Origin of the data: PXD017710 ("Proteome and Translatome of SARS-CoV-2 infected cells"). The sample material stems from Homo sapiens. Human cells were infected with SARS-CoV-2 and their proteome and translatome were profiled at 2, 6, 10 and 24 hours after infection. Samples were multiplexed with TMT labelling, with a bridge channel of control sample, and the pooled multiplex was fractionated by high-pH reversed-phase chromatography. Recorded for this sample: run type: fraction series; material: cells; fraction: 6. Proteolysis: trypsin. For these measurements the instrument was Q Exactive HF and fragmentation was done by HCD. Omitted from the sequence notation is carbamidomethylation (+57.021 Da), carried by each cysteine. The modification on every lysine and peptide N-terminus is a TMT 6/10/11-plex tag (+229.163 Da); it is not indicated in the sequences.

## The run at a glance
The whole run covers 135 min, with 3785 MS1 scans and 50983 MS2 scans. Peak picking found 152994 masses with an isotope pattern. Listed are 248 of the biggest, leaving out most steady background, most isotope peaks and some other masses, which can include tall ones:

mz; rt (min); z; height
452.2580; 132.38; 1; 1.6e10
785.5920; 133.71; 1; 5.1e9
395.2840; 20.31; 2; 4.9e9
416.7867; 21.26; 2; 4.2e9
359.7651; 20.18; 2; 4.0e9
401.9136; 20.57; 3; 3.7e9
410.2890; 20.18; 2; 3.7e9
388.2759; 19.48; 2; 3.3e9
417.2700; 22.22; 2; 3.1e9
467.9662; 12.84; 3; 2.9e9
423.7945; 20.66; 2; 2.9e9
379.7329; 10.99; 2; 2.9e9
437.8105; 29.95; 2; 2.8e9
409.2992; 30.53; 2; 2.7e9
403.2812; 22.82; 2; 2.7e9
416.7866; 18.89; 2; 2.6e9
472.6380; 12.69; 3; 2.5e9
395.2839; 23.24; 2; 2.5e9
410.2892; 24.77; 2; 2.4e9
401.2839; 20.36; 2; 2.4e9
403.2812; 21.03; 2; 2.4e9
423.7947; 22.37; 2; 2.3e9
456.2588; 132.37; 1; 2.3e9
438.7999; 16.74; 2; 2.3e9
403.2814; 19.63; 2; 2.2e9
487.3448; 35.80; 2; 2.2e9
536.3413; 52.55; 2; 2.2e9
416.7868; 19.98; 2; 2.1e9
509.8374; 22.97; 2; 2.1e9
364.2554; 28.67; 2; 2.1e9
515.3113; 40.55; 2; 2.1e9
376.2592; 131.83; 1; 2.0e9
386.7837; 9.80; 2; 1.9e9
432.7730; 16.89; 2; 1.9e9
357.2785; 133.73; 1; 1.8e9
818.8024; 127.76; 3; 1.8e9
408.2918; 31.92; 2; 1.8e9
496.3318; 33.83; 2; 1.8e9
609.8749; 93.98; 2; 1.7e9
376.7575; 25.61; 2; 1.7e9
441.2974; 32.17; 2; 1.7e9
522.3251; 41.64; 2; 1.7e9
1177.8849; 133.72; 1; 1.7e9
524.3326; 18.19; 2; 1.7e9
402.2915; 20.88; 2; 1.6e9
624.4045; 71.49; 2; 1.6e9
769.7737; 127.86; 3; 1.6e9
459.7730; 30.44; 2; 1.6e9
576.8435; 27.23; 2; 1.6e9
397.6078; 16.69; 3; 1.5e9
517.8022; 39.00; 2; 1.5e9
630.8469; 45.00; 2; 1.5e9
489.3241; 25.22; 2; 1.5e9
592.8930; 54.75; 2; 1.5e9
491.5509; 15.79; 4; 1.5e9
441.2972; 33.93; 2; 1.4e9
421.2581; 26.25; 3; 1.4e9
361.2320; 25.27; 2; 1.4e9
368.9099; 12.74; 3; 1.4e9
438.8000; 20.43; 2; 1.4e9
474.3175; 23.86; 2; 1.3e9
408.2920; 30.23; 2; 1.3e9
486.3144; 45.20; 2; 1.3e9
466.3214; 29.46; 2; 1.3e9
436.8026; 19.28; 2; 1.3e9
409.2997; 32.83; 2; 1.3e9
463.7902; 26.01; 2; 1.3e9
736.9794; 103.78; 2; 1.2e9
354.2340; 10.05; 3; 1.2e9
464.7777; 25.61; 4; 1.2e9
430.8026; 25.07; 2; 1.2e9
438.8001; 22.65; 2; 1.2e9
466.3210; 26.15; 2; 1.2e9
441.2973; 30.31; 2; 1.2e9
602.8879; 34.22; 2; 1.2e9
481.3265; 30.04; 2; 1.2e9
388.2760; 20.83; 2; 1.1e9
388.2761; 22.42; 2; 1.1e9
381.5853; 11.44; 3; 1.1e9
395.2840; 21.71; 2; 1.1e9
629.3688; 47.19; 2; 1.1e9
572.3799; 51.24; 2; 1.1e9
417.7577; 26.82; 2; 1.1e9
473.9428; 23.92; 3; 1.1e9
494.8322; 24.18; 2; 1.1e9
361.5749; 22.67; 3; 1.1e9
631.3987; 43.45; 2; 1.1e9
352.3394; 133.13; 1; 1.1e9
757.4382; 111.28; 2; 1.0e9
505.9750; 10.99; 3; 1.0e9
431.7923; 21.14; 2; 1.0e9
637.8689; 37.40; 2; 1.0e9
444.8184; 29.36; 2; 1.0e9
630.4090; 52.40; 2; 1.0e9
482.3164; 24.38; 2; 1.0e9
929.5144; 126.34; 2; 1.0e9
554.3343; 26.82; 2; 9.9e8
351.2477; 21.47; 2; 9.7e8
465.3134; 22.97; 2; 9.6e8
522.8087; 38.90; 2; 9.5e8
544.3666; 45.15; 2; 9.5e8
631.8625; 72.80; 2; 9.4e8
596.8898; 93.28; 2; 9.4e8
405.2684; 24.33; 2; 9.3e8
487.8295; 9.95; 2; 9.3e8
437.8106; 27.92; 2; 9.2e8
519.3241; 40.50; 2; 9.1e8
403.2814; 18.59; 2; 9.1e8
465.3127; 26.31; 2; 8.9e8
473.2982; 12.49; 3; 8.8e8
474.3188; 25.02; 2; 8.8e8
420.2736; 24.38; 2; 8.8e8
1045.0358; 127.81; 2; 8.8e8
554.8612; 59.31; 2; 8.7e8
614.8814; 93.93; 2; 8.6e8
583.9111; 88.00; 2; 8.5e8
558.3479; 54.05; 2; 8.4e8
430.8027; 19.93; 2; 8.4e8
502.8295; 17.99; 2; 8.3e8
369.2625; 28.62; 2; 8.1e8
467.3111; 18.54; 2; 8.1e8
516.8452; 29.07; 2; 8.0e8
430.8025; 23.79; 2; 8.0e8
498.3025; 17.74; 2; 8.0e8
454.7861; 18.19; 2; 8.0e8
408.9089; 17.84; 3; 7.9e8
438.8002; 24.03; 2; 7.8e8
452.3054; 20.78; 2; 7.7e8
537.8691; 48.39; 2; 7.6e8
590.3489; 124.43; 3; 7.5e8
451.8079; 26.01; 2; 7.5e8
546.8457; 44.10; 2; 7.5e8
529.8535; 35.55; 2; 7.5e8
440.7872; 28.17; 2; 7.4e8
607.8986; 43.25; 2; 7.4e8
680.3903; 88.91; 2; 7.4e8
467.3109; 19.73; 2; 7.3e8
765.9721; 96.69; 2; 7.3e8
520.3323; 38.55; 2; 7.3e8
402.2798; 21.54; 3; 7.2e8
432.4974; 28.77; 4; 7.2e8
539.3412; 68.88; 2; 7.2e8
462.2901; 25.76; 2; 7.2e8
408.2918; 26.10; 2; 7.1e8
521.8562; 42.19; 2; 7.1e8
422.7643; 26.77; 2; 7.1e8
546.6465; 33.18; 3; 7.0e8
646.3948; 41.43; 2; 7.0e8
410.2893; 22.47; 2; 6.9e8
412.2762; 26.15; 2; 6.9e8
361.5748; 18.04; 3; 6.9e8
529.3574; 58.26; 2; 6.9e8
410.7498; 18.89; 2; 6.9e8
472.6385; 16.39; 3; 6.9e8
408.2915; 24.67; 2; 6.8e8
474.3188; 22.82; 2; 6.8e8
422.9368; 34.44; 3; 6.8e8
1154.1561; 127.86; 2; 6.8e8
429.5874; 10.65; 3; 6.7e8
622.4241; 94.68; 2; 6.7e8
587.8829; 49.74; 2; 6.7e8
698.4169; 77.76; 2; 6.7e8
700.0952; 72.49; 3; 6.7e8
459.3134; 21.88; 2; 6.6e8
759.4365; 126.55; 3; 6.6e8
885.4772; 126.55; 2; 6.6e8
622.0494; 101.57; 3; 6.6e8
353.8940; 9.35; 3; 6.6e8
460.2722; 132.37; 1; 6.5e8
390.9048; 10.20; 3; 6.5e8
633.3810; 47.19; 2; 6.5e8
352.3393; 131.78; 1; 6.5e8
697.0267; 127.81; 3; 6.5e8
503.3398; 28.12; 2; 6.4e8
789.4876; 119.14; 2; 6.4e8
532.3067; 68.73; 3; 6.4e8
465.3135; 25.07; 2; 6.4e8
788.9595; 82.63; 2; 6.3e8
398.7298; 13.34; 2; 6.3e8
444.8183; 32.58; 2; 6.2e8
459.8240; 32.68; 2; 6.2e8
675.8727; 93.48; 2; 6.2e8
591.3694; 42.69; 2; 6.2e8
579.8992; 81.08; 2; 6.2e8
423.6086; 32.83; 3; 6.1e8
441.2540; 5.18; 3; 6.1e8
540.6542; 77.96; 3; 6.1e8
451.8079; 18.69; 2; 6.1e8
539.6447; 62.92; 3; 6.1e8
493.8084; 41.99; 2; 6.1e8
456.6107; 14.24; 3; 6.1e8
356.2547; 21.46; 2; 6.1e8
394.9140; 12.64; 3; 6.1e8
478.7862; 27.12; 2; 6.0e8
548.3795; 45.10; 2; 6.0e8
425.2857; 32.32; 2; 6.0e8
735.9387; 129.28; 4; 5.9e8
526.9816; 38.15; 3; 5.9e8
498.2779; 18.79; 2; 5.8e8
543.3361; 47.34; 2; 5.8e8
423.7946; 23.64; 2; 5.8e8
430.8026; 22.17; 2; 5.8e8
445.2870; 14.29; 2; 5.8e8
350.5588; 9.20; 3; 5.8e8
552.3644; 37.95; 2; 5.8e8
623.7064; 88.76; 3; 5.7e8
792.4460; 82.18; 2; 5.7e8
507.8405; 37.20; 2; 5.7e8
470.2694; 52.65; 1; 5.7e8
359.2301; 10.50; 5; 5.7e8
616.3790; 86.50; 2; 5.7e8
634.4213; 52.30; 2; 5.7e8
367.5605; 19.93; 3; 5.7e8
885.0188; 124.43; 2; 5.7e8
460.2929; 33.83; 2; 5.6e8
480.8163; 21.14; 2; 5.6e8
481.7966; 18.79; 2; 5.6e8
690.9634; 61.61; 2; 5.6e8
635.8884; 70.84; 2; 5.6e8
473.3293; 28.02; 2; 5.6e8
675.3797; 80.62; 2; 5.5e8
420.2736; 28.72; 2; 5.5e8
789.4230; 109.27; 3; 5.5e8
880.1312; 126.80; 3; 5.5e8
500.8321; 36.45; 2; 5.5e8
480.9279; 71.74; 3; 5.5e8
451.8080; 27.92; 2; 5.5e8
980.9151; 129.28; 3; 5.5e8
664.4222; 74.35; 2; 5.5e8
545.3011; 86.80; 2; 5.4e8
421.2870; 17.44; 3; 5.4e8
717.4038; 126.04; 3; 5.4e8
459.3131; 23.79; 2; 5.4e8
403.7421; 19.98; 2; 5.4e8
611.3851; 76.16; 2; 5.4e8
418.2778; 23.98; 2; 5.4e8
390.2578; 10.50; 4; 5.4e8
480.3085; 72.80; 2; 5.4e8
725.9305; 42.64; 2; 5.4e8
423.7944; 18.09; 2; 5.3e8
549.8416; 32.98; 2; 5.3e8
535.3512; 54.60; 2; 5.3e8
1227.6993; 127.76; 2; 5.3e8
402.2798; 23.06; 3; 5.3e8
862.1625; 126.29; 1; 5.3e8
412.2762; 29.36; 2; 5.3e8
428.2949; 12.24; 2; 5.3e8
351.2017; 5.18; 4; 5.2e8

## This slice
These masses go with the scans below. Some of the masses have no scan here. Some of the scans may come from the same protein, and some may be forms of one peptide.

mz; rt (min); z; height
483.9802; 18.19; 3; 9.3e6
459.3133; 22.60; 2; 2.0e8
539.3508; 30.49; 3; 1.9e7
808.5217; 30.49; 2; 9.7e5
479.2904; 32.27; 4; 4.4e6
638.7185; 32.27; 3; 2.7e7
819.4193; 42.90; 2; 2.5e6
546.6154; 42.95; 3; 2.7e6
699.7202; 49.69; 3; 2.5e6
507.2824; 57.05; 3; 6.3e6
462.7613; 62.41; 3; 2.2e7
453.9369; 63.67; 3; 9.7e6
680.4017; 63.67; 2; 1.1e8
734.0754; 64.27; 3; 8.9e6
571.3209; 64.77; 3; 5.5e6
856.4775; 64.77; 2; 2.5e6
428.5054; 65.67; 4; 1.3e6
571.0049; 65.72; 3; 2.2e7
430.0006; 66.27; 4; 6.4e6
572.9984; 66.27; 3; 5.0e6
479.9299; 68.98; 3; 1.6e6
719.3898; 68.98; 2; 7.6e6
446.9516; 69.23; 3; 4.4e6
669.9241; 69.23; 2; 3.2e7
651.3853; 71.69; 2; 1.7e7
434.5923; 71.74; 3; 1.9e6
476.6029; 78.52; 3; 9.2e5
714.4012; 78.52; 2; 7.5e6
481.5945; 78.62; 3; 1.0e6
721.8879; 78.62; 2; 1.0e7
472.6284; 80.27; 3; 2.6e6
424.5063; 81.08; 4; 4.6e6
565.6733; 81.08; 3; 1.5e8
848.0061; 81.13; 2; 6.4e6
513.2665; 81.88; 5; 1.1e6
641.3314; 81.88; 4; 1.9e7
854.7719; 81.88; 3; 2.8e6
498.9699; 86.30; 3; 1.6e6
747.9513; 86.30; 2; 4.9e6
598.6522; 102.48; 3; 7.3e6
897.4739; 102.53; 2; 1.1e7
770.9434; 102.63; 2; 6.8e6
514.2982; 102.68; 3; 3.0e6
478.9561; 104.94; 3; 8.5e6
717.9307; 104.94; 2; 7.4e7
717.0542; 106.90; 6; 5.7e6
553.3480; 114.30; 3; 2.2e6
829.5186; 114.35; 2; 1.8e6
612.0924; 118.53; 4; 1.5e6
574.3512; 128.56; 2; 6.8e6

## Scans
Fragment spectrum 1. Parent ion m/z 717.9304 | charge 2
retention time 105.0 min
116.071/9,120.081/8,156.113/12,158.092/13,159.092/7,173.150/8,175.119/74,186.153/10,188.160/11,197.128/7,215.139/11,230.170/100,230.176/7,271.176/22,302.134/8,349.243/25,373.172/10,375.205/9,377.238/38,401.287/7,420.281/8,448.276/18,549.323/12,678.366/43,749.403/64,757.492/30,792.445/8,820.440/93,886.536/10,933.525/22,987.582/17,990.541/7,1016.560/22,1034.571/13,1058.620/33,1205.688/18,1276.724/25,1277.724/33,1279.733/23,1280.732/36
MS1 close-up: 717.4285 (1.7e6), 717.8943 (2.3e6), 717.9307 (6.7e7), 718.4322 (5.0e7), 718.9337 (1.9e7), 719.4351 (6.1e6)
Interpreted peaks: y1 +R (175.119); y3 +IL (401.287); y7 (757.492); y8 +E (886.536); y9 +T (987.582); y10 +A (1058.620); b1 +F (377.238); b2 +A (448.276); b3 +T (549.323); b4 +E (678.366); b5 +A (749.403); b6 +A (820.440); b7 +I (933.525); b8 +T (1034.571); y1-NH3 (158.092); y2-NH3 (271.176); b8-H2O (1016.560); a1 (349.243); a2 (420.281); a6 (792.445); internal IT-H2O (197.128); internal IT (215.139); internal ATE (302.134); internal ATEA (373.172); imm F (120.081); tag ion (230.170)
What it could be:
1. FATEAAITILR, probability 99%

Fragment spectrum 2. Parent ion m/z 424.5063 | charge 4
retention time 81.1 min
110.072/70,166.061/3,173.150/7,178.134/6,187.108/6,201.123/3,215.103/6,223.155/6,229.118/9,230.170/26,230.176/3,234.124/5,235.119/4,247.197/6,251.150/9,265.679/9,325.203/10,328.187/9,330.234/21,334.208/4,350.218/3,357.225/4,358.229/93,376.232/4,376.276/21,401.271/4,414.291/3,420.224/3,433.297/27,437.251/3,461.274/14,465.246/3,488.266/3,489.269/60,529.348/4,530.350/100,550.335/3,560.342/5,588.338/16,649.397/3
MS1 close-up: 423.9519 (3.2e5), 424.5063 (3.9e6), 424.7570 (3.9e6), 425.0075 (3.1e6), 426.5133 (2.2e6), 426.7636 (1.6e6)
Interpreted peaks: y1 +K (376.276); y2 +G (433.297); y3 +P (530.350); y3 2+ (265.679); y4 2+ +H (334.208); b1 +Q (358.229); b2 +M (489.269); b3 +V (588.338); y4-H2O (649.397); a1 (330.234); a2 (461.274); a3 (560.342); internal DV-CO (187.108); internal ID-CO (201.123); internal DV (215.103); internal LH-CO (223.155); internal ID (229.118); internal HP (235.119); internal LH (251.150); internal VID (328.187); internal VLH (350.218); internal DVLH (465.246); imm H (110.072); tag ion (230.170)
What it could be:
1. QMVIDVLHPGK, probability 99%

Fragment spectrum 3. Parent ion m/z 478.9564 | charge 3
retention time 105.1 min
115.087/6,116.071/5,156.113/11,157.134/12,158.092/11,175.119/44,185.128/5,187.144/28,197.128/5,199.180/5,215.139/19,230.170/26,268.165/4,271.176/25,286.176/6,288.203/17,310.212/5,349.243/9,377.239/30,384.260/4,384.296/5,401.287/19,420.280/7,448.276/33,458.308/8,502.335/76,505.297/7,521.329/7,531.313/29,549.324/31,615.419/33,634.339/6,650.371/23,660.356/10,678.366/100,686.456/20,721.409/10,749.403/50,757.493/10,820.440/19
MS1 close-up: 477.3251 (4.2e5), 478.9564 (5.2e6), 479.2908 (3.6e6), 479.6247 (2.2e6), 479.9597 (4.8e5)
The same neutral mass as scan 1, at another charge and at about the same time. Recurring here: scan 1's b2, b3, b4, b5, b6, y1, y3 and y7.
Interpreted peaks: y1 +R (175.119); y2 +L (288.203); y3 +I (401.287); y4 +T (502.335); y5 +I (615.419); y6 +A (686.456); y7 +A (757.493); b1 +F (377.239); b2 +A (448.276); b3 +T (549.324); b4 +E (678.366); b5 +A (749.403); b6 +A (820.440); y1-NH3 (158.092); y2-NH3 (271.176); y3-NH3 (384.260); b3-H2O (531.313); b4-H2O (660.356); a1 (349.243); a2 (420.280); a3 (521.329); a4 (650.371); a5 (721.409); internal AI-CO (157.134); internal AI (185.128); internal IT-CO (187.144); internal IT-H2O (197.128); internal IT (215.139); internal AIT-H2O (268.165); internal AIT (286.176); tag ion (230.170)
What it could be:
1. FATEAAITILR, probability 99%

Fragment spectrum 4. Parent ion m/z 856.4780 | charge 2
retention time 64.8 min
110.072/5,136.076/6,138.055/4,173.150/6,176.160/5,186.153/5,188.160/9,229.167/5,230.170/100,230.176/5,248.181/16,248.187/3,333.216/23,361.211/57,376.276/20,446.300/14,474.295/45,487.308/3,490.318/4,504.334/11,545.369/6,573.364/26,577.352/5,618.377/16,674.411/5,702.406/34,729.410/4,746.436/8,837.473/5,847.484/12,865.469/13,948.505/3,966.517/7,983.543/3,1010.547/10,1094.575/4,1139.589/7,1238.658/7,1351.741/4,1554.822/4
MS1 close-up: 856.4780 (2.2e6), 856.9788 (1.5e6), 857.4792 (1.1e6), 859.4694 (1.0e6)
Interpreted peaks: y1 +K (376.276); y2 +Q (504.334); y3 +N (618.377); y4 +Q (746.436); y5 +T (847.484); y6 +Y (1010.547); y7 +E (1139.589); y8 +V (1238.658); y9 +L (1351.741); b1 +M (361.211); b2 +L (474.295); b3 +V (573.364); b4 +E (702.406); b5 +Y (865.469); b6 +T (966.517); b7 +Q (1094.575); y2-NH3 (487.308); y4-NH3 (729.410); b6-H2O (948.505); a1 (333.216); a2 (446.300); a3 (545.369); a4 (674.411); a5 (837.473); imm Y (136.076); tag ion (230.170)
What it could be:
1. MLVEYTQNQK, probability 99%

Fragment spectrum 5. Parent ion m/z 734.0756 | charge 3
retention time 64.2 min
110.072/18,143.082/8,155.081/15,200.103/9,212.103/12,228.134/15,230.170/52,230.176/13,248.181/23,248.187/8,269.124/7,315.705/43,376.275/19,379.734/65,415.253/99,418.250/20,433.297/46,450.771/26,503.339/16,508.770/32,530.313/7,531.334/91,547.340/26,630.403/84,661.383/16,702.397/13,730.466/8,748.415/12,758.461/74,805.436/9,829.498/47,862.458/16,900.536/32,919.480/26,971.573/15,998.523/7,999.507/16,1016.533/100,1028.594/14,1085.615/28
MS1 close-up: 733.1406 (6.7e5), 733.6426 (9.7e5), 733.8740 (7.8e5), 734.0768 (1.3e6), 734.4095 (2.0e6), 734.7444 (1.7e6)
Interpreted peaks: y1 +K (376.275); y2 +G (433.297); y3 +N (547.340); y4 +N (661.383); y5 +S (748.415); y6 +G (805.436); y7 +G (862.458); y8 +G (919.480); y9 +P (1016.533); y9 2+ (508.770); b2 +TS (418.250); b3 +I (531.334); b4 +V (630.403); b5 +Q (758.461); b6 +A (829.498); b7 +A (900.536); b8 +A (971.573); b9 +G (1028.594); b10 +G (1085.615); y3-NH3 (530.313); y9-H2O (998.523); y9-NH3 (999.507); a3 (503.339); a5 (730.466); internal AA (143.082); internal PG (155.081); internal QA (200.103); internal PGG (212.103); internal VQ (228.134); internal PGGG (269.124); tag ion (230.170)
What it could be:
1. TSIVQAAAGGVPGGGSNNGK, probability 99%

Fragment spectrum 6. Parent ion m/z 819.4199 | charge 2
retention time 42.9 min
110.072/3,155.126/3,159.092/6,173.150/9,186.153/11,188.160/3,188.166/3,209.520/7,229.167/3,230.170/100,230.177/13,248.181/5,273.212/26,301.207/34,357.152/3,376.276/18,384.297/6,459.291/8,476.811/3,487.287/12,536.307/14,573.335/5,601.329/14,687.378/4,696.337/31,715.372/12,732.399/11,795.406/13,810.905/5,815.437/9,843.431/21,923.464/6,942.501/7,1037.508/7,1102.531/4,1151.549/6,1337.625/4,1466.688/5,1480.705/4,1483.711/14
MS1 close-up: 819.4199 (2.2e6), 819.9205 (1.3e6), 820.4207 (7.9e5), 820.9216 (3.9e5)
Interpreted peaks: y1 +K (376.276); y2 +C (536.307); y3 +C (696.337); y4 +V (795.406); y5 +Q (923.464); y6 +N (1037.508); y7 +N (1151.549); y8 +W (1337.625); b1 +A (301.207); b2 +W (487.287); b3 +N (601.329); b4 +N (715.372); b5 +Q (843.431); b6 +V (942.501); b7 +C (1102.531); a1 (273.212); a2 (459.291); a3 (573.335); a4 (687.378); a5 (815.437); precursor-NH3 2+ (810.905); internal NNQ (357.152); imm W (159.092); tag ion (230.170)
What it could be:
1. AWNNQVCCK, probability 99%

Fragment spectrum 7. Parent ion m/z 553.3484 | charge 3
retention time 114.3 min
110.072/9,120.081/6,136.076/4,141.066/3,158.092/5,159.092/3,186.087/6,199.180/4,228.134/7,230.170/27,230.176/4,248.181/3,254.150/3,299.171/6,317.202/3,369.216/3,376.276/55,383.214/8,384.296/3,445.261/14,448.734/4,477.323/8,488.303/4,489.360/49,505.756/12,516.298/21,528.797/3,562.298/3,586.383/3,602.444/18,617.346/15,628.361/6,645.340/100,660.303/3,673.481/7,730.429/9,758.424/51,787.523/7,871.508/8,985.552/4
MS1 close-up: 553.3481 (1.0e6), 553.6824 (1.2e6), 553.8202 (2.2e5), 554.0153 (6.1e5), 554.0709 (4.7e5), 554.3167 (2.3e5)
Interpreted peaks: y1 +K (376.276); y2 +L (489.360); y3 +L (602.444); y4 +A (673.481); y5 +N (787.523); b1 +S (317.202); b2 +Q (445.261); b3 +A (516.298); b4 +E (645.340); b5 +I (758.424); b6 +I (871.508); b7 +N (985.552); a3 (488.303); a4 (617.346); a5 (730.429); internal NA-CO (158.092); internal NA (186.087); internal IN (228.134); internal INA (299.171); tag ion (230.170)
What it could be:
1. SQAEIINALLK, probability 99%

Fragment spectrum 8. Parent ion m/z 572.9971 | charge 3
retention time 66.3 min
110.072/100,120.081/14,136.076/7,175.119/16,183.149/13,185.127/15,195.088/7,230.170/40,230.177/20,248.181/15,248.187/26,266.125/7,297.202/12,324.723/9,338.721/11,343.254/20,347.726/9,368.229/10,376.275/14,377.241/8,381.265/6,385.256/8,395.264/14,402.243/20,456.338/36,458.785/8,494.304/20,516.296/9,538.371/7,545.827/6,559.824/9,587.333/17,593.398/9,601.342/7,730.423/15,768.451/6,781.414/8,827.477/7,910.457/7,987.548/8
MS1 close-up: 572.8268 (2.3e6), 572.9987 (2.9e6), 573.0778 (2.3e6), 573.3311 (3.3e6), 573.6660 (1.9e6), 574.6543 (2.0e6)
Interpreted peaks: y1 +R (175.119); y3 +PI (385.256); y4 +M (516.296); y5 +A (587.333); y7 +GH (781.414); y8 +E (910.457); b1 +L (343.254); b2 +L (456.338); b3 +H (593.398); b3 2+ (297.202); b4 2+ +T (347.726); b9 2+ (601.342); y3-NH3 (368.229); b4-H2O 2+ (338.721); b5-H2O 2+ (395.264); internal GH (195.088); internal GHA (266.125); imm H (110.072); tag ion (230.170)
What it could be:
1. LLHTLEGHAMPIR, probability 99%

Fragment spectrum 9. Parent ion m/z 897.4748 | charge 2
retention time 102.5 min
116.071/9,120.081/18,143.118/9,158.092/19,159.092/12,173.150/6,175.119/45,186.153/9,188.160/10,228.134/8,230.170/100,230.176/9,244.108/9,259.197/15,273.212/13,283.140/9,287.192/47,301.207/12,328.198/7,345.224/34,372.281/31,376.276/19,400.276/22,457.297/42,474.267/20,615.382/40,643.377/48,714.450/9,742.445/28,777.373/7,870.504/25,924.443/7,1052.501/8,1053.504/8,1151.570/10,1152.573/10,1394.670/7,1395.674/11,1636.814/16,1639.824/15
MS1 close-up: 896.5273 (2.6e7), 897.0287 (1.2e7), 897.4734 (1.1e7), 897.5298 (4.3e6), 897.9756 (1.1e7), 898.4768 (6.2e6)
Interpreted peaks: y1 +R (175.119); y3 +GL (345.224); y4 +E (474.267); y7 +SSE (777.373); y8 +F (924.443); y9 +Q (1052.501); y10 +V (1151.570); y12 +GW (1394.670); b1 +G (287.192); b2 +L (400.276); b3 +G (457.297); b4 +W (643.377); b5 +V (742.445); b6 +Q (870.504); y1-NH3 (158.092); y3-NH3 (328.198); a1 (259.197); a2 (372.281); a4 (615.382); a5 (714.450); internal VQ (228.134); internal GW (244.108); imm F (120.081); imm W (159.092); tag ion (230.170); y9 M+1 (1053.504); y10 M+1 (1152.573)
What it could be:
1. GLGWVQFSSEEGLR, probability 99%

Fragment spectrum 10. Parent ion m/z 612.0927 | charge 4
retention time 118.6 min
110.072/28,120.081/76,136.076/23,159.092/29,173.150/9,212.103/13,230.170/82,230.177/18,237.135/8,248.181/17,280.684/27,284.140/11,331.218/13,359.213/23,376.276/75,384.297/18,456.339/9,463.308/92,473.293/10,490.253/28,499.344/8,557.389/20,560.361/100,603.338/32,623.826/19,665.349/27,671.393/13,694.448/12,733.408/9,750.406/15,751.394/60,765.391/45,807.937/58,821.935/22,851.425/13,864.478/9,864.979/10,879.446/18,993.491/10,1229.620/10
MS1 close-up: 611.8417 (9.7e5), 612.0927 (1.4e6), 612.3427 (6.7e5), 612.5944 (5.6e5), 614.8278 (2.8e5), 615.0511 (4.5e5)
Interpreted peaks: none made
What it could be: no confident match

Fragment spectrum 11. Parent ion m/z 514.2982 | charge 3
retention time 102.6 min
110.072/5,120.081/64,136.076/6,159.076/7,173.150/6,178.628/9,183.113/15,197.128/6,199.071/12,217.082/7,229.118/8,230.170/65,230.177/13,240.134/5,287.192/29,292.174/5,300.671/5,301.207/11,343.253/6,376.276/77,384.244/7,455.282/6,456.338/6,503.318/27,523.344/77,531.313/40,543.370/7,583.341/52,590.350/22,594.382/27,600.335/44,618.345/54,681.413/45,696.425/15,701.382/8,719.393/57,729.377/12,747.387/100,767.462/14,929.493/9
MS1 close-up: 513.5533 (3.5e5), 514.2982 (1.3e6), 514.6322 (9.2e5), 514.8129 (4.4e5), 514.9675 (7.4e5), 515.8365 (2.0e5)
Interpreted peaks: y1 +K (376.276); y2 +F (523.344); y3 +A (594.382); y4 +S (681.413); b1 +G (287.192); b2 +P (384.244); b3 +F (531.313); b4 +S (618.345); b5 +E (747.387); b4-H2O (600.335); b5-H2O (729.377); b7-H2O (929.493); a3 (503.318); a4 (590.350); a5 (719.393); internal SA (159.076); internal SE-H2O (199.071); internal SE (217.082); imm F (120.081); tag ion (230.170)
What it could be:
1. GPFSEISAFK, probability 99%

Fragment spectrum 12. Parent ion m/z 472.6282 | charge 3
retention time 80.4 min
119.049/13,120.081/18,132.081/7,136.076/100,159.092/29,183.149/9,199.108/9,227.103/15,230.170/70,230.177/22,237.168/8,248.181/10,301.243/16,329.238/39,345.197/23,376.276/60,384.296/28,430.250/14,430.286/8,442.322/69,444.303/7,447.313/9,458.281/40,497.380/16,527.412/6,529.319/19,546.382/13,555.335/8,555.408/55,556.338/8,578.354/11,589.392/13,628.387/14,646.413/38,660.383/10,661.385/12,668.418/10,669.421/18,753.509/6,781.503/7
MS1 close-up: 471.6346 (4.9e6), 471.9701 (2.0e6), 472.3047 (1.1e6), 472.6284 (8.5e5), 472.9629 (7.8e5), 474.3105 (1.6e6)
Interpreted peaks: none made
What it could be: unidentified

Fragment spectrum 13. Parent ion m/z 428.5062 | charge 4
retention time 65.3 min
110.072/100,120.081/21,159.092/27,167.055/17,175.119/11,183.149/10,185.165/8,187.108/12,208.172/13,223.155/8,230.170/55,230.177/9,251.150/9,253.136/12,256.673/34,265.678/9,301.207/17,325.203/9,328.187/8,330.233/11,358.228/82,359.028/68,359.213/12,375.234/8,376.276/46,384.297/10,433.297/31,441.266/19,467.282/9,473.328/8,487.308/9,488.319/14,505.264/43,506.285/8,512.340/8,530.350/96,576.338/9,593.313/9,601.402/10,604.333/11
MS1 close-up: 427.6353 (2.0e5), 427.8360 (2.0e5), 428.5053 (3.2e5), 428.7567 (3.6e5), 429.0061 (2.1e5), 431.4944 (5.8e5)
Relative to scan 2, the neutral mass is about 16.00 Da heavier. The peaks in common include that scan's b1, y1, y2, y3 and y3 2+. Moved by the same mass: that scan's b2 to 505.264, b3 to 604.333.
Interpreted peaks: y1 +K (376.276); y2 +G (433.297); y3 +P (530.350); y3 2+ (265.678); b1 +Q (358.228); b2 +M(+15.99) (505.264); b3 +V (604.333); y3-H2O (512.340); b2-CH4SO (441.266); a1 (330.233); a3 (576.338); internal LH-CO (223.155); internal LH (251.150); internal VID (328.187); imm H (110.072); tag ion (230.170)
What it could be:
1. QM(+15.99)VIDVLHPGK, probability 99%

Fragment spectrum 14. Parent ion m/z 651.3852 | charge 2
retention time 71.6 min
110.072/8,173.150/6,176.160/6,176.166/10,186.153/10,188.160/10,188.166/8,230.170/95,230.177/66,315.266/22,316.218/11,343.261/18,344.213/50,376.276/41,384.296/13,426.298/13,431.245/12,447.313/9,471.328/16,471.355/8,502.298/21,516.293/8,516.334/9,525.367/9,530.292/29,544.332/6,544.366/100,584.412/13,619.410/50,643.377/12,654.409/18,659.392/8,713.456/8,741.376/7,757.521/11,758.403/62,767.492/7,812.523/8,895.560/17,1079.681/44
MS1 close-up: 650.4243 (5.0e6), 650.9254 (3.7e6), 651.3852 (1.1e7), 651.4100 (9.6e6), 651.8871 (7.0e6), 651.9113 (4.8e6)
Interpreted peaks: y1 +K (376.276); y2 +A (447.313); y3 +P (544.366); y4 +D (659.392); b1 +N (344.213); b2 +W (530.292); b3 +L (643.377); b4 +D (758.403); b4-NH3 (741.376); a1 (316.218); a2 (502.298); tag ion (230.170)
What it could be:
1. NWLDPAK, probability 99%

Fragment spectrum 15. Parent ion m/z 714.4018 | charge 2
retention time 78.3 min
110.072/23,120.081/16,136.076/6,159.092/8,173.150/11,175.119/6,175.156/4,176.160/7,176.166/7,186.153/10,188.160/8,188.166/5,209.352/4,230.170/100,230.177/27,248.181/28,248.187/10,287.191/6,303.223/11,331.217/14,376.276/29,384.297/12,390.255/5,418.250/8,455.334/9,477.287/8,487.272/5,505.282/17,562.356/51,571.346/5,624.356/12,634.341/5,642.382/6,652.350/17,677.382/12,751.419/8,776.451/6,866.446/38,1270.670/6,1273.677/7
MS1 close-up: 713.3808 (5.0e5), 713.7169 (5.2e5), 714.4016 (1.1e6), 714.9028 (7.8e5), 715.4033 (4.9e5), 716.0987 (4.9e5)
Interpreted peaks: y1 +K (376.276); y2 +W (562.356); y3 +D (677.382); y4 +V (776.451); b1 +T (331.217); b2 +S (418.250); b3 +S (505.282); b4 +F (652.350); b5 +V (751.419); b6 +D (866.446); b3-H2O (487.272); b4-H2O (634.341); a1 (303.223); a2 (390.255); a3 (477.287); a4 (624.356); imm F (120.081); imm W (159.092); tag ion (230.170)
What it could be:
1. TSSFVDWK, probability 99%

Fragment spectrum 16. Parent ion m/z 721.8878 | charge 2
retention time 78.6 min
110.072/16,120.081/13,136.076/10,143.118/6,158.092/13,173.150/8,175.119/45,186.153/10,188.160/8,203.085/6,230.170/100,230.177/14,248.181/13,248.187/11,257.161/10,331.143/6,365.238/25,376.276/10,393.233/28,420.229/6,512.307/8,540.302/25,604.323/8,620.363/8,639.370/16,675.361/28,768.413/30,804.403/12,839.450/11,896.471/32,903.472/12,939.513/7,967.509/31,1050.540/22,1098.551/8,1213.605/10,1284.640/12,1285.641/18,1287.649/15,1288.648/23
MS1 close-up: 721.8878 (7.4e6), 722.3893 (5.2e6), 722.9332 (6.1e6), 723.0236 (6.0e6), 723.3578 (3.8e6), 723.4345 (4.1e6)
Interpreted peaks: y1 +R (175.119); y6 (604.323); y7 +A (675.361); y8 +E (804.403); y9 +V (903.472); y10 +F (1050.540); b1 +Y (393.233); b2 +F (540.302); b3 +V (639.370); b4 +E (768.413); b5 +A (839.450); b6 +G (896.471); b7 +A (967.509); b8 +M (1098.551); y1-NH3 (158.092); y2-NH3 (257.161); a1 (365.238); a2 (512.307); a7 (939.513); internal AM (203.085); internal AGAM (331.143); imm F (120.081); imm Y (136.076); tag ion (230.170)
What it could be:
1. YFVEAGAMAVR, probability 99%

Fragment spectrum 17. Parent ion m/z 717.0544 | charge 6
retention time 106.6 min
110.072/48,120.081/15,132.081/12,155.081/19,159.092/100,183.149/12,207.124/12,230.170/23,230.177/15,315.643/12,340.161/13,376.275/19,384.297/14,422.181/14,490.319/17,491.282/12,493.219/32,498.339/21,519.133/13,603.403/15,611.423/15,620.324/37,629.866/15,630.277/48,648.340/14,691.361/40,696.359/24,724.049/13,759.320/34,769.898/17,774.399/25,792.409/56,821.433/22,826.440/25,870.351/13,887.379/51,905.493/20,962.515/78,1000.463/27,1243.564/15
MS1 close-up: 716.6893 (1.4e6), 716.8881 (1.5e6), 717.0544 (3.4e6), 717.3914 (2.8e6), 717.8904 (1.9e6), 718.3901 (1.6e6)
Interpreted peaks: none made
What it could be: none found

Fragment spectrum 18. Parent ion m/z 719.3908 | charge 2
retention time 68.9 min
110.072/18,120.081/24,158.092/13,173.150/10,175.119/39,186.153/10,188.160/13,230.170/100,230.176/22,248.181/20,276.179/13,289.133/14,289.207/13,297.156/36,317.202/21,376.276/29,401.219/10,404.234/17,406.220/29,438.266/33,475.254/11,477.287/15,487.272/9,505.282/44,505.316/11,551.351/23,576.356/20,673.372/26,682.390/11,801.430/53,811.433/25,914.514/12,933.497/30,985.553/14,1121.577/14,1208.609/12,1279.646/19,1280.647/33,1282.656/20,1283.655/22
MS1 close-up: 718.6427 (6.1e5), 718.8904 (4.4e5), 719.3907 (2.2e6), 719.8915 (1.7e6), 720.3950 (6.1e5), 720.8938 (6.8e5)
Interpreted peaks: y1 +R (175.119); y8 (933.497); y10 +ST (1121.577); b1 +S (317.202); b2 +S (404.234); b3 +T (505.282); b5 +PA (673.372); b6 +Q (801.430); b7 +L (914.514); b8 +A (985.553); y1-NH3 (158.092); y2-NH3 (289.133); b3-H2O (487.272); a1 (289.207); a3 (477.287); internal PAQ (297.156); imm F (120.081); tag ion (230.170)
What it could be:
1. SSTPAQLAFMR, probability 99%

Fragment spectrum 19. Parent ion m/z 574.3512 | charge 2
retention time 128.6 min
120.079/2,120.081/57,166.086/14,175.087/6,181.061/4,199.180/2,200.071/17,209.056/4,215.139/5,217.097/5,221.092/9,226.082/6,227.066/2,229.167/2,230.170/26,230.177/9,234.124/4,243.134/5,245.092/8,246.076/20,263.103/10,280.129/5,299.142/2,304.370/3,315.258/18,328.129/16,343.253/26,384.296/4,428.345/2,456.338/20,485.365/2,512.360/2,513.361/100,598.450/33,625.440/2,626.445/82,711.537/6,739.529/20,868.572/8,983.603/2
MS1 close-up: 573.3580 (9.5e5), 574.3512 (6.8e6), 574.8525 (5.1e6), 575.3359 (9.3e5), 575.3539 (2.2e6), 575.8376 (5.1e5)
Interpreted peaks: y1 +F (166.086); y2 +N (280.129); b1 +I (343.253); b2 +L (456.338); b3 +G (513.361); b4 +L (626.445); b5 +L (739.529); b6 +E (868.572); y2-NH3 (263.103); a1 (315.258); a2 (428.345); a3 (485.365); a4 (598.450); a5 (711.537); internal LE-CO (215.139); internal LE (243.134); imm F (120.081); tag ion (230.170)
What it could be:
1. ILGLLENF, probability 99%

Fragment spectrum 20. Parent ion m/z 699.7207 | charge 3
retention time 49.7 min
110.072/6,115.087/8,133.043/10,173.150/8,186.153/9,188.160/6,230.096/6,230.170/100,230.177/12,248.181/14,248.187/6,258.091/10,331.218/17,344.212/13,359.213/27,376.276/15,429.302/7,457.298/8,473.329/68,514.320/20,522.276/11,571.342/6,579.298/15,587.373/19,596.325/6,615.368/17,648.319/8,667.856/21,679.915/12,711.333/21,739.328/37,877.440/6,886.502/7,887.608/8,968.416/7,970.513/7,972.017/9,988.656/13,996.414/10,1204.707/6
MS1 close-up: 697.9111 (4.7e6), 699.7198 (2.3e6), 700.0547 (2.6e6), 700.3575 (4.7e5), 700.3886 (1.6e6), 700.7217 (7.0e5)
Interpreted peaks: y1 +K (376.276); y2 +P (473.329); y4 +GK (887.608); y5 +T (988.656); y8 2+ +PCI (679.915); b1 +E (359.213); b2 +Y (522.276); b3 +G (579.298); b4 +C (739.328); b6 +PC (996.414); a1 (331.218); a4 (711.333); a6 (968.416); internal PCITGK (886.502); imm C(cam) (133.043); tag ion (230.170)
What it could be:
1. EYGCPCITGKPK, probability 99%

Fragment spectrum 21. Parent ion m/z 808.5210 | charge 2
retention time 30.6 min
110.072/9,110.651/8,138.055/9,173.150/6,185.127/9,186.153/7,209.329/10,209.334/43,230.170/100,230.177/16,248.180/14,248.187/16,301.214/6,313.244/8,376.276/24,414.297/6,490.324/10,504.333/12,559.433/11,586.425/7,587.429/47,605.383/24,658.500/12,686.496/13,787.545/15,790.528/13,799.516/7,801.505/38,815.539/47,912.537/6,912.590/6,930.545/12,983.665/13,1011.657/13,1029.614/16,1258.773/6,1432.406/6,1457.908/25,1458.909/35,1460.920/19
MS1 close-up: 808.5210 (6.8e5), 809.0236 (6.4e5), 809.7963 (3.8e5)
Interpreted peaks: y1 +K (376.276); y2 +Q (504.333); y3 +T (605.383); y5 +PV (801.505); y6 +E (930.545); y7 +V (1029.614); b1 +K (587.429); b2 +V (686.496); b3 +E (815.539); b4 +P (912.590); b5 +V (1011.657); y6-H2O (912.537); a1 (559.433); a2 (658.500); a3 (787.545); a5 (983.665); precursor-H2O 2+ (799.516); tag ion (230.170)
What it could be:
1. KVEPVTQK, probability 99%

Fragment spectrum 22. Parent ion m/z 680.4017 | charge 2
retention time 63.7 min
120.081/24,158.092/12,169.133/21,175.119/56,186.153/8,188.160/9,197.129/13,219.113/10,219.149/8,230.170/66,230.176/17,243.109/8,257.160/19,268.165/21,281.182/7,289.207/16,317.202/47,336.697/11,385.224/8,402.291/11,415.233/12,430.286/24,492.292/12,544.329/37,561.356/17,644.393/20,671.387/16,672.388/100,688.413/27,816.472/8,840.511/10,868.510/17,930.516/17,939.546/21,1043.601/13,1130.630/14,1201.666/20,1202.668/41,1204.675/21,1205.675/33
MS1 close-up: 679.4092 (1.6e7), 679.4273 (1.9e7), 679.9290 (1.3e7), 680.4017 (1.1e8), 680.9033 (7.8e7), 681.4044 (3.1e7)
Interpreted peaks: y1 +R (175.119); y4 +AFV (492.292); y6 +PV (688.413); y7 +Q (816.472); y8 +N (930.516); y9 +I (1043.601); b1 +S (317.202); b2 +I (430.286); b3 +N (544.329); b4 +Q (672.388); b6 +PV (868.510); b7 +A (939.546); y1-NH3 (158.092); y2-NH3 (257.160); a1 (289.207); a2 (402.291); a4 (644.393); a6 (840.511); internal PV-CO (169.133); internal PV (197.129); internal AF (219.113); internal NQ (243.109); internal PVA (268.165); internal PVAF (415.233); imm F (120.081); tag ion (230.170)
What it could be:
1. SINQPVAFVR, probability 99%

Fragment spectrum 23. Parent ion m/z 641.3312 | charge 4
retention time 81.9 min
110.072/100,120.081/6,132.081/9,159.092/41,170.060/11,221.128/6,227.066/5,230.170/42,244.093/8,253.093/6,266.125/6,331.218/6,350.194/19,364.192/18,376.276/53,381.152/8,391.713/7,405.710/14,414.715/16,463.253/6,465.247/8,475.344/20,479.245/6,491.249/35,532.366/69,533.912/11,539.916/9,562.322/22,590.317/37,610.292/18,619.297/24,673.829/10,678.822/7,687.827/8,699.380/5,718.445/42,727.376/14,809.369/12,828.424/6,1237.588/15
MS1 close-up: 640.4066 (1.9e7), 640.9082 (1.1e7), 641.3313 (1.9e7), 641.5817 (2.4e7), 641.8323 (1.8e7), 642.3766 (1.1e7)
Interpreted peaks: y1 +K (376.276); y2 +V (475.344); y3 +G (532.366); y4 +W (718.445); b1 +T (331.218); b2 +C (491.249); b3 +V (590.317); b4 +H (727.376); b4 2+ (364.192); b5 +T (828.424); b5 2+ (414.715); b8 +FFD (1237.588); b8 2+ (619.297); b9 2+ +H (687.827); b11 2+ +QD (809.369); b11 3+ (539.916); b5-H2O 2+ (405.710); b6-H2O 2+ (479.245); b8-H2O 2+ (610.292); b9-H2O 2+ (678.822); a2 (463.253); a3 (562.322); a4 (699.380); internal QD (244.093); internal DH (253.093); internal HQ (266.125); internal DHQ (381.152); imm H (110.072); imm F (120.081); imm W (159.092); tag ion (230.170)
What it could be:
1. TCVHTFFDHQDQVWGVK, probability 99%

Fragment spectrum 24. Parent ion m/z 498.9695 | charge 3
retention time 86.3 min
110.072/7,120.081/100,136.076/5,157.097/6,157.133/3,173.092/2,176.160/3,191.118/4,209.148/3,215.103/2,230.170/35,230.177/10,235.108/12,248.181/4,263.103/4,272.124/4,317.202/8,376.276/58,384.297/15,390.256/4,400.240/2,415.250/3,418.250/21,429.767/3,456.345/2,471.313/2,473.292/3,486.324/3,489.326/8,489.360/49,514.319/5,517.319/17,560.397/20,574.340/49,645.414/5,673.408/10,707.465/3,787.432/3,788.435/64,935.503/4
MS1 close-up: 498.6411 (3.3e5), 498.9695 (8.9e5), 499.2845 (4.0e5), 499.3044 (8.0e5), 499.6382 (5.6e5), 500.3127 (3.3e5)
Interpreted peaks: y1 +K (376.276); y2 +L (489.360); y3 +A (560.397); y4 +F (707.465); b1 +S (317.202); b2 +T (418.250); b3 +V (517.319); b4 +G (574.340); b5 +V (673.408); b6 +D (788.435); b7 +F (935.503); b2-H2O (400.240); a2 (390.256); a3 (489.326); a5 (645.414); internal VG (157.097); internal VD (215.103); internal DF-CO (235.108); internal DF (263.103); internal GVD (272.124); imm F (120.081); tag ion (230.170)
What it could be:
1. STVGVDFALK, probability 99%

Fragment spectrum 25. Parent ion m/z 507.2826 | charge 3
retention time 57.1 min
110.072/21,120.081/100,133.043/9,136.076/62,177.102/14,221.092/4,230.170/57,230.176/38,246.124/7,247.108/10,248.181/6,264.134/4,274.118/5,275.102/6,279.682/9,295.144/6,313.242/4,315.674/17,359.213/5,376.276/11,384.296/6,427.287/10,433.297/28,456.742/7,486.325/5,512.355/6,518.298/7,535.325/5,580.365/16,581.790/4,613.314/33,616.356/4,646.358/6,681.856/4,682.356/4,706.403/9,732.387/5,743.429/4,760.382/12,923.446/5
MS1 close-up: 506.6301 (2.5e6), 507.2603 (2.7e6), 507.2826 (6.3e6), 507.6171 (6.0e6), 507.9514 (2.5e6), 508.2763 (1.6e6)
Interpreted peaks: y1 +K (376.276); y2 +G (433.297); y3 +F (580.365); y4 +Y (743.429); b1 +E (359.213); b3 2+ +RD (315.674); b3-NH3 (613.314); b4-NH3 (760.382); b5-NH3 (923.446); imm F (120.081); imm Y (136.076); tag ion (230.170)
What it could be:
1. ERDFYFGK, probability 99%

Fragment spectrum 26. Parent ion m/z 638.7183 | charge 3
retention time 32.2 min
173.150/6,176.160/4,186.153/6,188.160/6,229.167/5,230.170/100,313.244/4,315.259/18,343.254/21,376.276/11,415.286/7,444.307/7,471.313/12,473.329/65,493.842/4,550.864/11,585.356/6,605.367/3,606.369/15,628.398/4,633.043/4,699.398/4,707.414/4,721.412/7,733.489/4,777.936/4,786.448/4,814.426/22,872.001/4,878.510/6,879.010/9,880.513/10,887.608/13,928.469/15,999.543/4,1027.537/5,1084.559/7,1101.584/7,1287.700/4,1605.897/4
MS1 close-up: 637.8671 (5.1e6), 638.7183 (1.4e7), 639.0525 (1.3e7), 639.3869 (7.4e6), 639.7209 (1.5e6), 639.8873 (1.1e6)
Interpreted peaks: y1 +K (376.276); y2 +P (473.329); y4 +GK (887.608); y4 2+ (444.307); y5 2+ +V (493.842); y6 2+ +N (550.864); y10 2+ (786.448); b1 +I (343.254); b2 +Q (471.313); b3 +N (585.356); b4 +N (699.398); b5 +D (814.426); b6 +N (928.469); b7 +V (1027.537); b8 +G (1084.559); b9 2+ +K (721.412); y10-NH3 2+ (777.936); a1 (315.259); a7 (999.543); precursor-NH3 3+ (633.043); internal GK (415.286); internal NVGK (628.398); tag ion (230.170)
What it could be:
1. IQNNDNVGKPK, probability 99%

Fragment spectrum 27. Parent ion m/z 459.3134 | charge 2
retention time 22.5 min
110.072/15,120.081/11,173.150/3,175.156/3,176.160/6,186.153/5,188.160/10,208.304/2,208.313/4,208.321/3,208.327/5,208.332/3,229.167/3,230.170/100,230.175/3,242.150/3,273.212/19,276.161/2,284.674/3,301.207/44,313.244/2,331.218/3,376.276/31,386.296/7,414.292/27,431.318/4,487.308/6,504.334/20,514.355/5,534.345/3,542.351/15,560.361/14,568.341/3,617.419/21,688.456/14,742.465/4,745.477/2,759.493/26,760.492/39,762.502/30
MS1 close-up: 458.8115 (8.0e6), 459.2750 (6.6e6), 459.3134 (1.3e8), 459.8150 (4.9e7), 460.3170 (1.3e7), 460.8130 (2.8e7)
Interpreted peaks: none made
What it could be: none found

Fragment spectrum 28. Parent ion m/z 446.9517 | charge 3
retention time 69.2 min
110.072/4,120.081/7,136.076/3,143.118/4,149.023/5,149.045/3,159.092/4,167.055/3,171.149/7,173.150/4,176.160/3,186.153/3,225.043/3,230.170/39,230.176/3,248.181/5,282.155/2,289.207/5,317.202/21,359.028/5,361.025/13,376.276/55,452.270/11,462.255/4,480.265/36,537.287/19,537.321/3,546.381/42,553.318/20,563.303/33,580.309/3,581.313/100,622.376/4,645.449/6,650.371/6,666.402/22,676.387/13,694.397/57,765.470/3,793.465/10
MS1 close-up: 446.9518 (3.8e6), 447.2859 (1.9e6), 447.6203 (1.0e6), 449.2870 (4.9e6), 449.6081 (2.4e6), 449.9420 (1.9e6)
Interpreted peaks: y1 +K (376.276); y3 +VA (546.381); y4 +V (645.449); b1 +S (317.202); b2 +Y (480.265); b3 +T (581.313); b4 +L (694.397); b5 +V (793.465); b2-H2O (462.255); b3-H2O (563.303); b4-H2O (676.387); a1 (289.207); a2 (452.270); a3 (553.318); a4 (666.402); a5 (765.470); imm Y (136.076); tag ion (230.170)
What it could be:
1. SYTLVVAK, probability 99%

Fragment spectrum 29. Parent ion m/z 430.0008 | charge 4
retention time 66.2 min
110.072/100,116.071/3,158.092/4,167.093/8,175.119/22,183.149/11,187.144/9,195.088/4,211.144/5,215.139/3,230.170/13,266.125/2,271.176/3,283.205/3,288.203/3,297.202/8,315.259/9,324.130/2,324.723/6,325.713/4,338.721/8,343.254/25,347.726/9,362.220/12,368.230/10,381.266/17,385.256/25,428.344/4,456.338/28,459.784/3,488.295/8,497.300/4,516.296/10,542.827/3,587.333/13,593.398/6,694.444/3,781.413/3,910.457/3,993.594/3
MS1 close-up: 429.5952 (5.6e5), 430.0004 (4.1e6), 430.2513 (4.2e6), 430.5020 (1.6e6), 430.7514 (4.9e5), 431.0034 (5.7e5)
Same neutral mass as scan 8, at another charge and at about the same time. The peaks in common include scan 8's b3 2+, b4 2+, y1, y3, y4, y5, y7 and y8.
Interpreted peaks: y1 +R (175.119); y2 +I (288.203); y3 +P (385.256); y4 +M (516.296); y5 +A (587.333); y7 +GH (781.413); y8 +E (910.457); b1 +L (343.254); b2 +L (456.338); b3 +H (593.398); b3 2+ (297.202); b4 +T (694.444); b4 2+ (347.726); b7 +LEG (993.594); b7 2+ (497.300); y1-NH3 (158.092); y2-NH3 (271.176); y3-NH3 (368.230); b4-H2O 2+ (338.721); b6-H2O 2+ (459.784); b7-H2O 2+ (488.295); a1 (315.259); a2 (428.344); internal GH-CO (167.093); internal PI-CO (183.149); internal TL-CO (187.144); internal GH (195.088); internal PI (211.144); internal TL (215.139); internal GHA (266.125); internal EGH (324.130); imm H (110.072); tag ion (230.170)
What it could be:
1. LLHTLEGHAMPIR, probability 99%

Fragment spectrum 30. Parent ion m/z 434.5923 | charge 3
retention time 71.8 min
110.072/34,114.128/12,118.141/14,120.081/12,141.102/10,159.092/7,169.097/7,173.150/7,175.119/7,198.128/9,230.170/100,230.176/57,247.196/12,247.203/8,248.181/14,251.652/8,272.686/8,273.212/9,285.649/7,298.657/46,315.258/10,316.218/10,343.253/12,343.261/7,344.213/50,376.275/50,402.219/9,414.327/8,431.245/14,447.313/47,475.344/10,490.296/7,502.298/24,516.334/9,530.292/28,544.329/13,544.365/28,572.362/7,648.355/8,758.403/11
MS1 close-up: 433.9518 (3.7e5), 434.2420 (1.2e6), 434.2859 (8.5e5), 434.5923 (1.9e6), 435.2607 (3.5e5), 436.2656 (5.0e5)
The same neutral mass as scan 14, in a different charge state and at about the same time. Shared peaks include that scan's b1, b2, b4, y1, y2 and y3.
Interpreted peaks: y1 +K (376.275); y2 +A (447.313); y3 +P (544.365); y3 2+ (272.686); b1 +N (344.213); b2 +W (530.292); b4 +LD (758.403); a1 (316.218); a2 (502.298); imm W (159.092); tag ion (230.170)
What it could be:
1. NWLDPAK, probability 98%

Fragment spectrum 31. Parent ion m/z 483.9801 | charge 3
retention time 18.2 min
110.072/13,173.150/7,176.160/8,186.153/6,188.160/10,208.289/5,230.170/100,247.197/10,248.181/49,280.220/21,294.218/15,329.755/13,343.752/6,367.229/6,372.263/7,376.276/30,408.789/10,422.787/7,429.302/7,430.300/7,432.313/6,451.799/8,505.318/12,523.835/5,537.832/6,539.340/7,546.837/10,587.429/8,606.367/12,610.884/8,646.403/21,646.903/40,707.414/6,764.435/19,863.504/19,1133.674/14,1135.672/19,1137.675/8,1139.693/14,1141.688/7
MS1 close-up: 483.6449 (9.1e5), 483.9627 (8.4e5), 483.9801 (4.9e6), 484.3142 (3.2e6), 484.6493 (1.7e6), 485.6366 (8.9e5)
Interpreted peaks: y1 +K (376.276); y2 +E (505.318); y3 +T (606.367); y4 +T (707.414); y5 +G (764.435); y6 +V (863.504); b1 +K (587.429); b1 2+ (294.218); b2 2+ +V (343.752); b3 2+ +G (372.263); b4 2+ +T (422.787); b6 2+ +TE (537.832); tag ion (230.170)
What it could be:
1. KVGTTEK, probability 99%

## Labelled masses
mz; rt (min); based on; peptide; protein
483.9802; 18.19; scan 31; KVGTTEK; CTNNBL1
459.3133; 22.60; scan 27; unknown; -
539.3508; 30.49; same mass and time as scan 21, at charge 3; KVEPVTQK; EPB41L2
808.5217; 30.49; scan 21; KVEPVTQK; EPB41L2
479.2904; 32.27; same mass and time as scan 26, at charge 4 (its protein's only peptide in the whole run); IQNNDNVGKPK; SRSF4 (rests on one peptide)
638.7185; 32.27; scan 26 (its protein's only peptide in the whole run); IQNNDNVGKPK; SRSF4 (rests on one peptide)
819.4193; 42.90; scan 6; AWNNQVCCK; HCFC1
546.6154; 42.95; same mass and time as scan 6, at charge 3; AWNNQVCCK; HCFC1
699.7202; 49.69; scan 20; EYGCPCITGKPK; GFM1
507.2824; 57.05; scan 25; ERDFYFGK; MAPRE1 (or a close relative)
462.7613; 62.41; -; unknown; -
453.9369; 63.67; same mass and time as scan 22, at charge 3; SINQPVAFVR; SLIRP
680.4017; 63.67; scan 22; SINQPVAFVR; SLIRP
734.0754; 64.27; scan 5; TSIVQAAAGGVPGGGSNNGK; PDLIM7
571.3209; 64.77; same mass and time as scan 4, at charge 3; MLVEYTQNQK; RPRD1B
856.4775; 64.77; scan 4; MLVEYTQNQK; RPRD1B
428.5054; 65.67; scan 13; QM(+15.99)VIDVLHPGK; RPS24
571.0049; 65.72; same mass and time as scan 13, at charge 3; QM(+15.99)VIDVLHPGK; RPS24
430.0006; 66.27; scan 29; LLHTLEGHAMPIR; SKIC8
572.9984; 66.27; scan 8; LLHTLEGHAMPIR; SKIC8
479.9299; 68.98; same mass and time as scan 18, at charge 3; SSTPAQLAFMR; HCFC1
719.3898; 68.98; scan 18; SSTPAQLAFMR; HCFC1
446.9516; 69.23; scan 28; SYTLVVAK; EPB41L2
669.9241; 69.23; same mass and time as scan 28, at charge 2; SYTLVVAK; EPB41L2
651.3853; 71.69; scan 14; NWLDPAK; EPB41L2 (or a close relative)
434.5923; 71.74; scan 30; NWLDPAK; EPB41L2 (or a close relative)
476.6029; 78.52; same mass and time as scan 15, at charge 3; TSSFVDWK; AP1S3
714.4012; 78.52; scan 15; TSSFVDWK; AP1S3
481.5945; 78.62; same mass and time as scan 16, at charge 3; YFVEAGAMAVR; TCP1
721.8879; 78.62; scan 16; YFVEAGAMAVR; TCP1
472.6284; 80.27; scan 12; unknown; -
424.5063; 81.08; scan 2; QMVIDVLHPGK; RPS24
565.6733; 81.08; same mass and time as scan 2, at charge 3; QMVIDVLHPGK; RPS24
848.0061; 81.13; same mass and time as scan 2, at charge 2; QMVIDVLHPGK; RPS24
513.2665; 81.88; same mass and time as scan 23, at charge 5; TCVHTFFDHQDQVWGVK; SKIC8
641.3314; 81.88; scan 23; TCVHTFFDHQDQVWGVK; SKIC8
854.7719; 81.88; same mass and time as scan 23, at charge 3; TCVHTFFDHQDQVWGVK; SKIC8
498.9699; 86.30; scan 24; STVGVDFALK; RAB29
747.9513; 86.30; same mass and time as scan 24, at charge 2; STVGVDFALK; RAB29
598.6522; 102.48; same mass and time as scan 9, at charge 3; GLGWVQFSSEEGLR; SLIRP
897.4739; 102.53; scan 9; GLGWVQFSSEEGLR; SLIRP
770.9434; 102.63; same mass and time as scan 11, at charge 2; GPFSEISAFK; HCFC1
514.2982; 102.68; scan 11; GPFSEISAFK; HCFC1
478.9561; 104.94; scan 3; FATEAAITILR; TCP1
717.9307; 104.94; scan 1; FATEAAITILR; TCP1
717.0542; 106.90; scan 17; unknown; -
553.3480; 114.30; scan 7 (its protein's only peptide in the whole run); SQAEIINALLK; HEATR3 (rests on one peptide)
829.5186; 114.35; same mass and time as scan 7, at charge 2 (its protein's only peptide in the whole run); SQAEIINALLK; HEATR3 (rests on one peptide)
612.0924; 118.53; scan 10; unknown; -
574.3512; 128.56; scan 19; ILGLLENF; CTNNBL1

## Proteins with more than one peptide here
- Scans 1, 3 and 16: 2 peptides of T-complex protein 1 subunit alpha (TCP1, P17987). These scans cover residues 299-309 and 516-526 of its 556 residues.
- Scans 6, 11 and 18: 3 peptides of Host cell factor 1 (HCFC1, P51610). These scans cover residues 346-354, 1875-1884 and 1940-1950 of its 2035 residues.
- Scans 8, 23 and 29: 2 peptides of Superkiller complex protein 8 (SKIC8, Q9GZS3). These scans cover residues 182-194 and 265-281 of its 305 residues.
- Scans 9 and 22: 2 peptides of SRA stem-loop-interacting RNA-binding protein, mitochondrial (SLIRP, Q9GZT3). These scans cover residues 15-24 and 61-74 of its 109 residues.
- Scans 14, 21, 28 and 30: 3 peptides of Band 4.1-like protein 2 (EPB41L2, O43491). These scans cover residues 87-94, 271-277 and 725-732 of its 1005 residues. 1 of the peptides could also come from a close relative.
- Scans 19 and 31: 2 peptides of Beta-catenin-like protein 1 (CTNNBL1, Q8WYA6). These scans cover residues 395-401 and 556-563 of its 563 residues.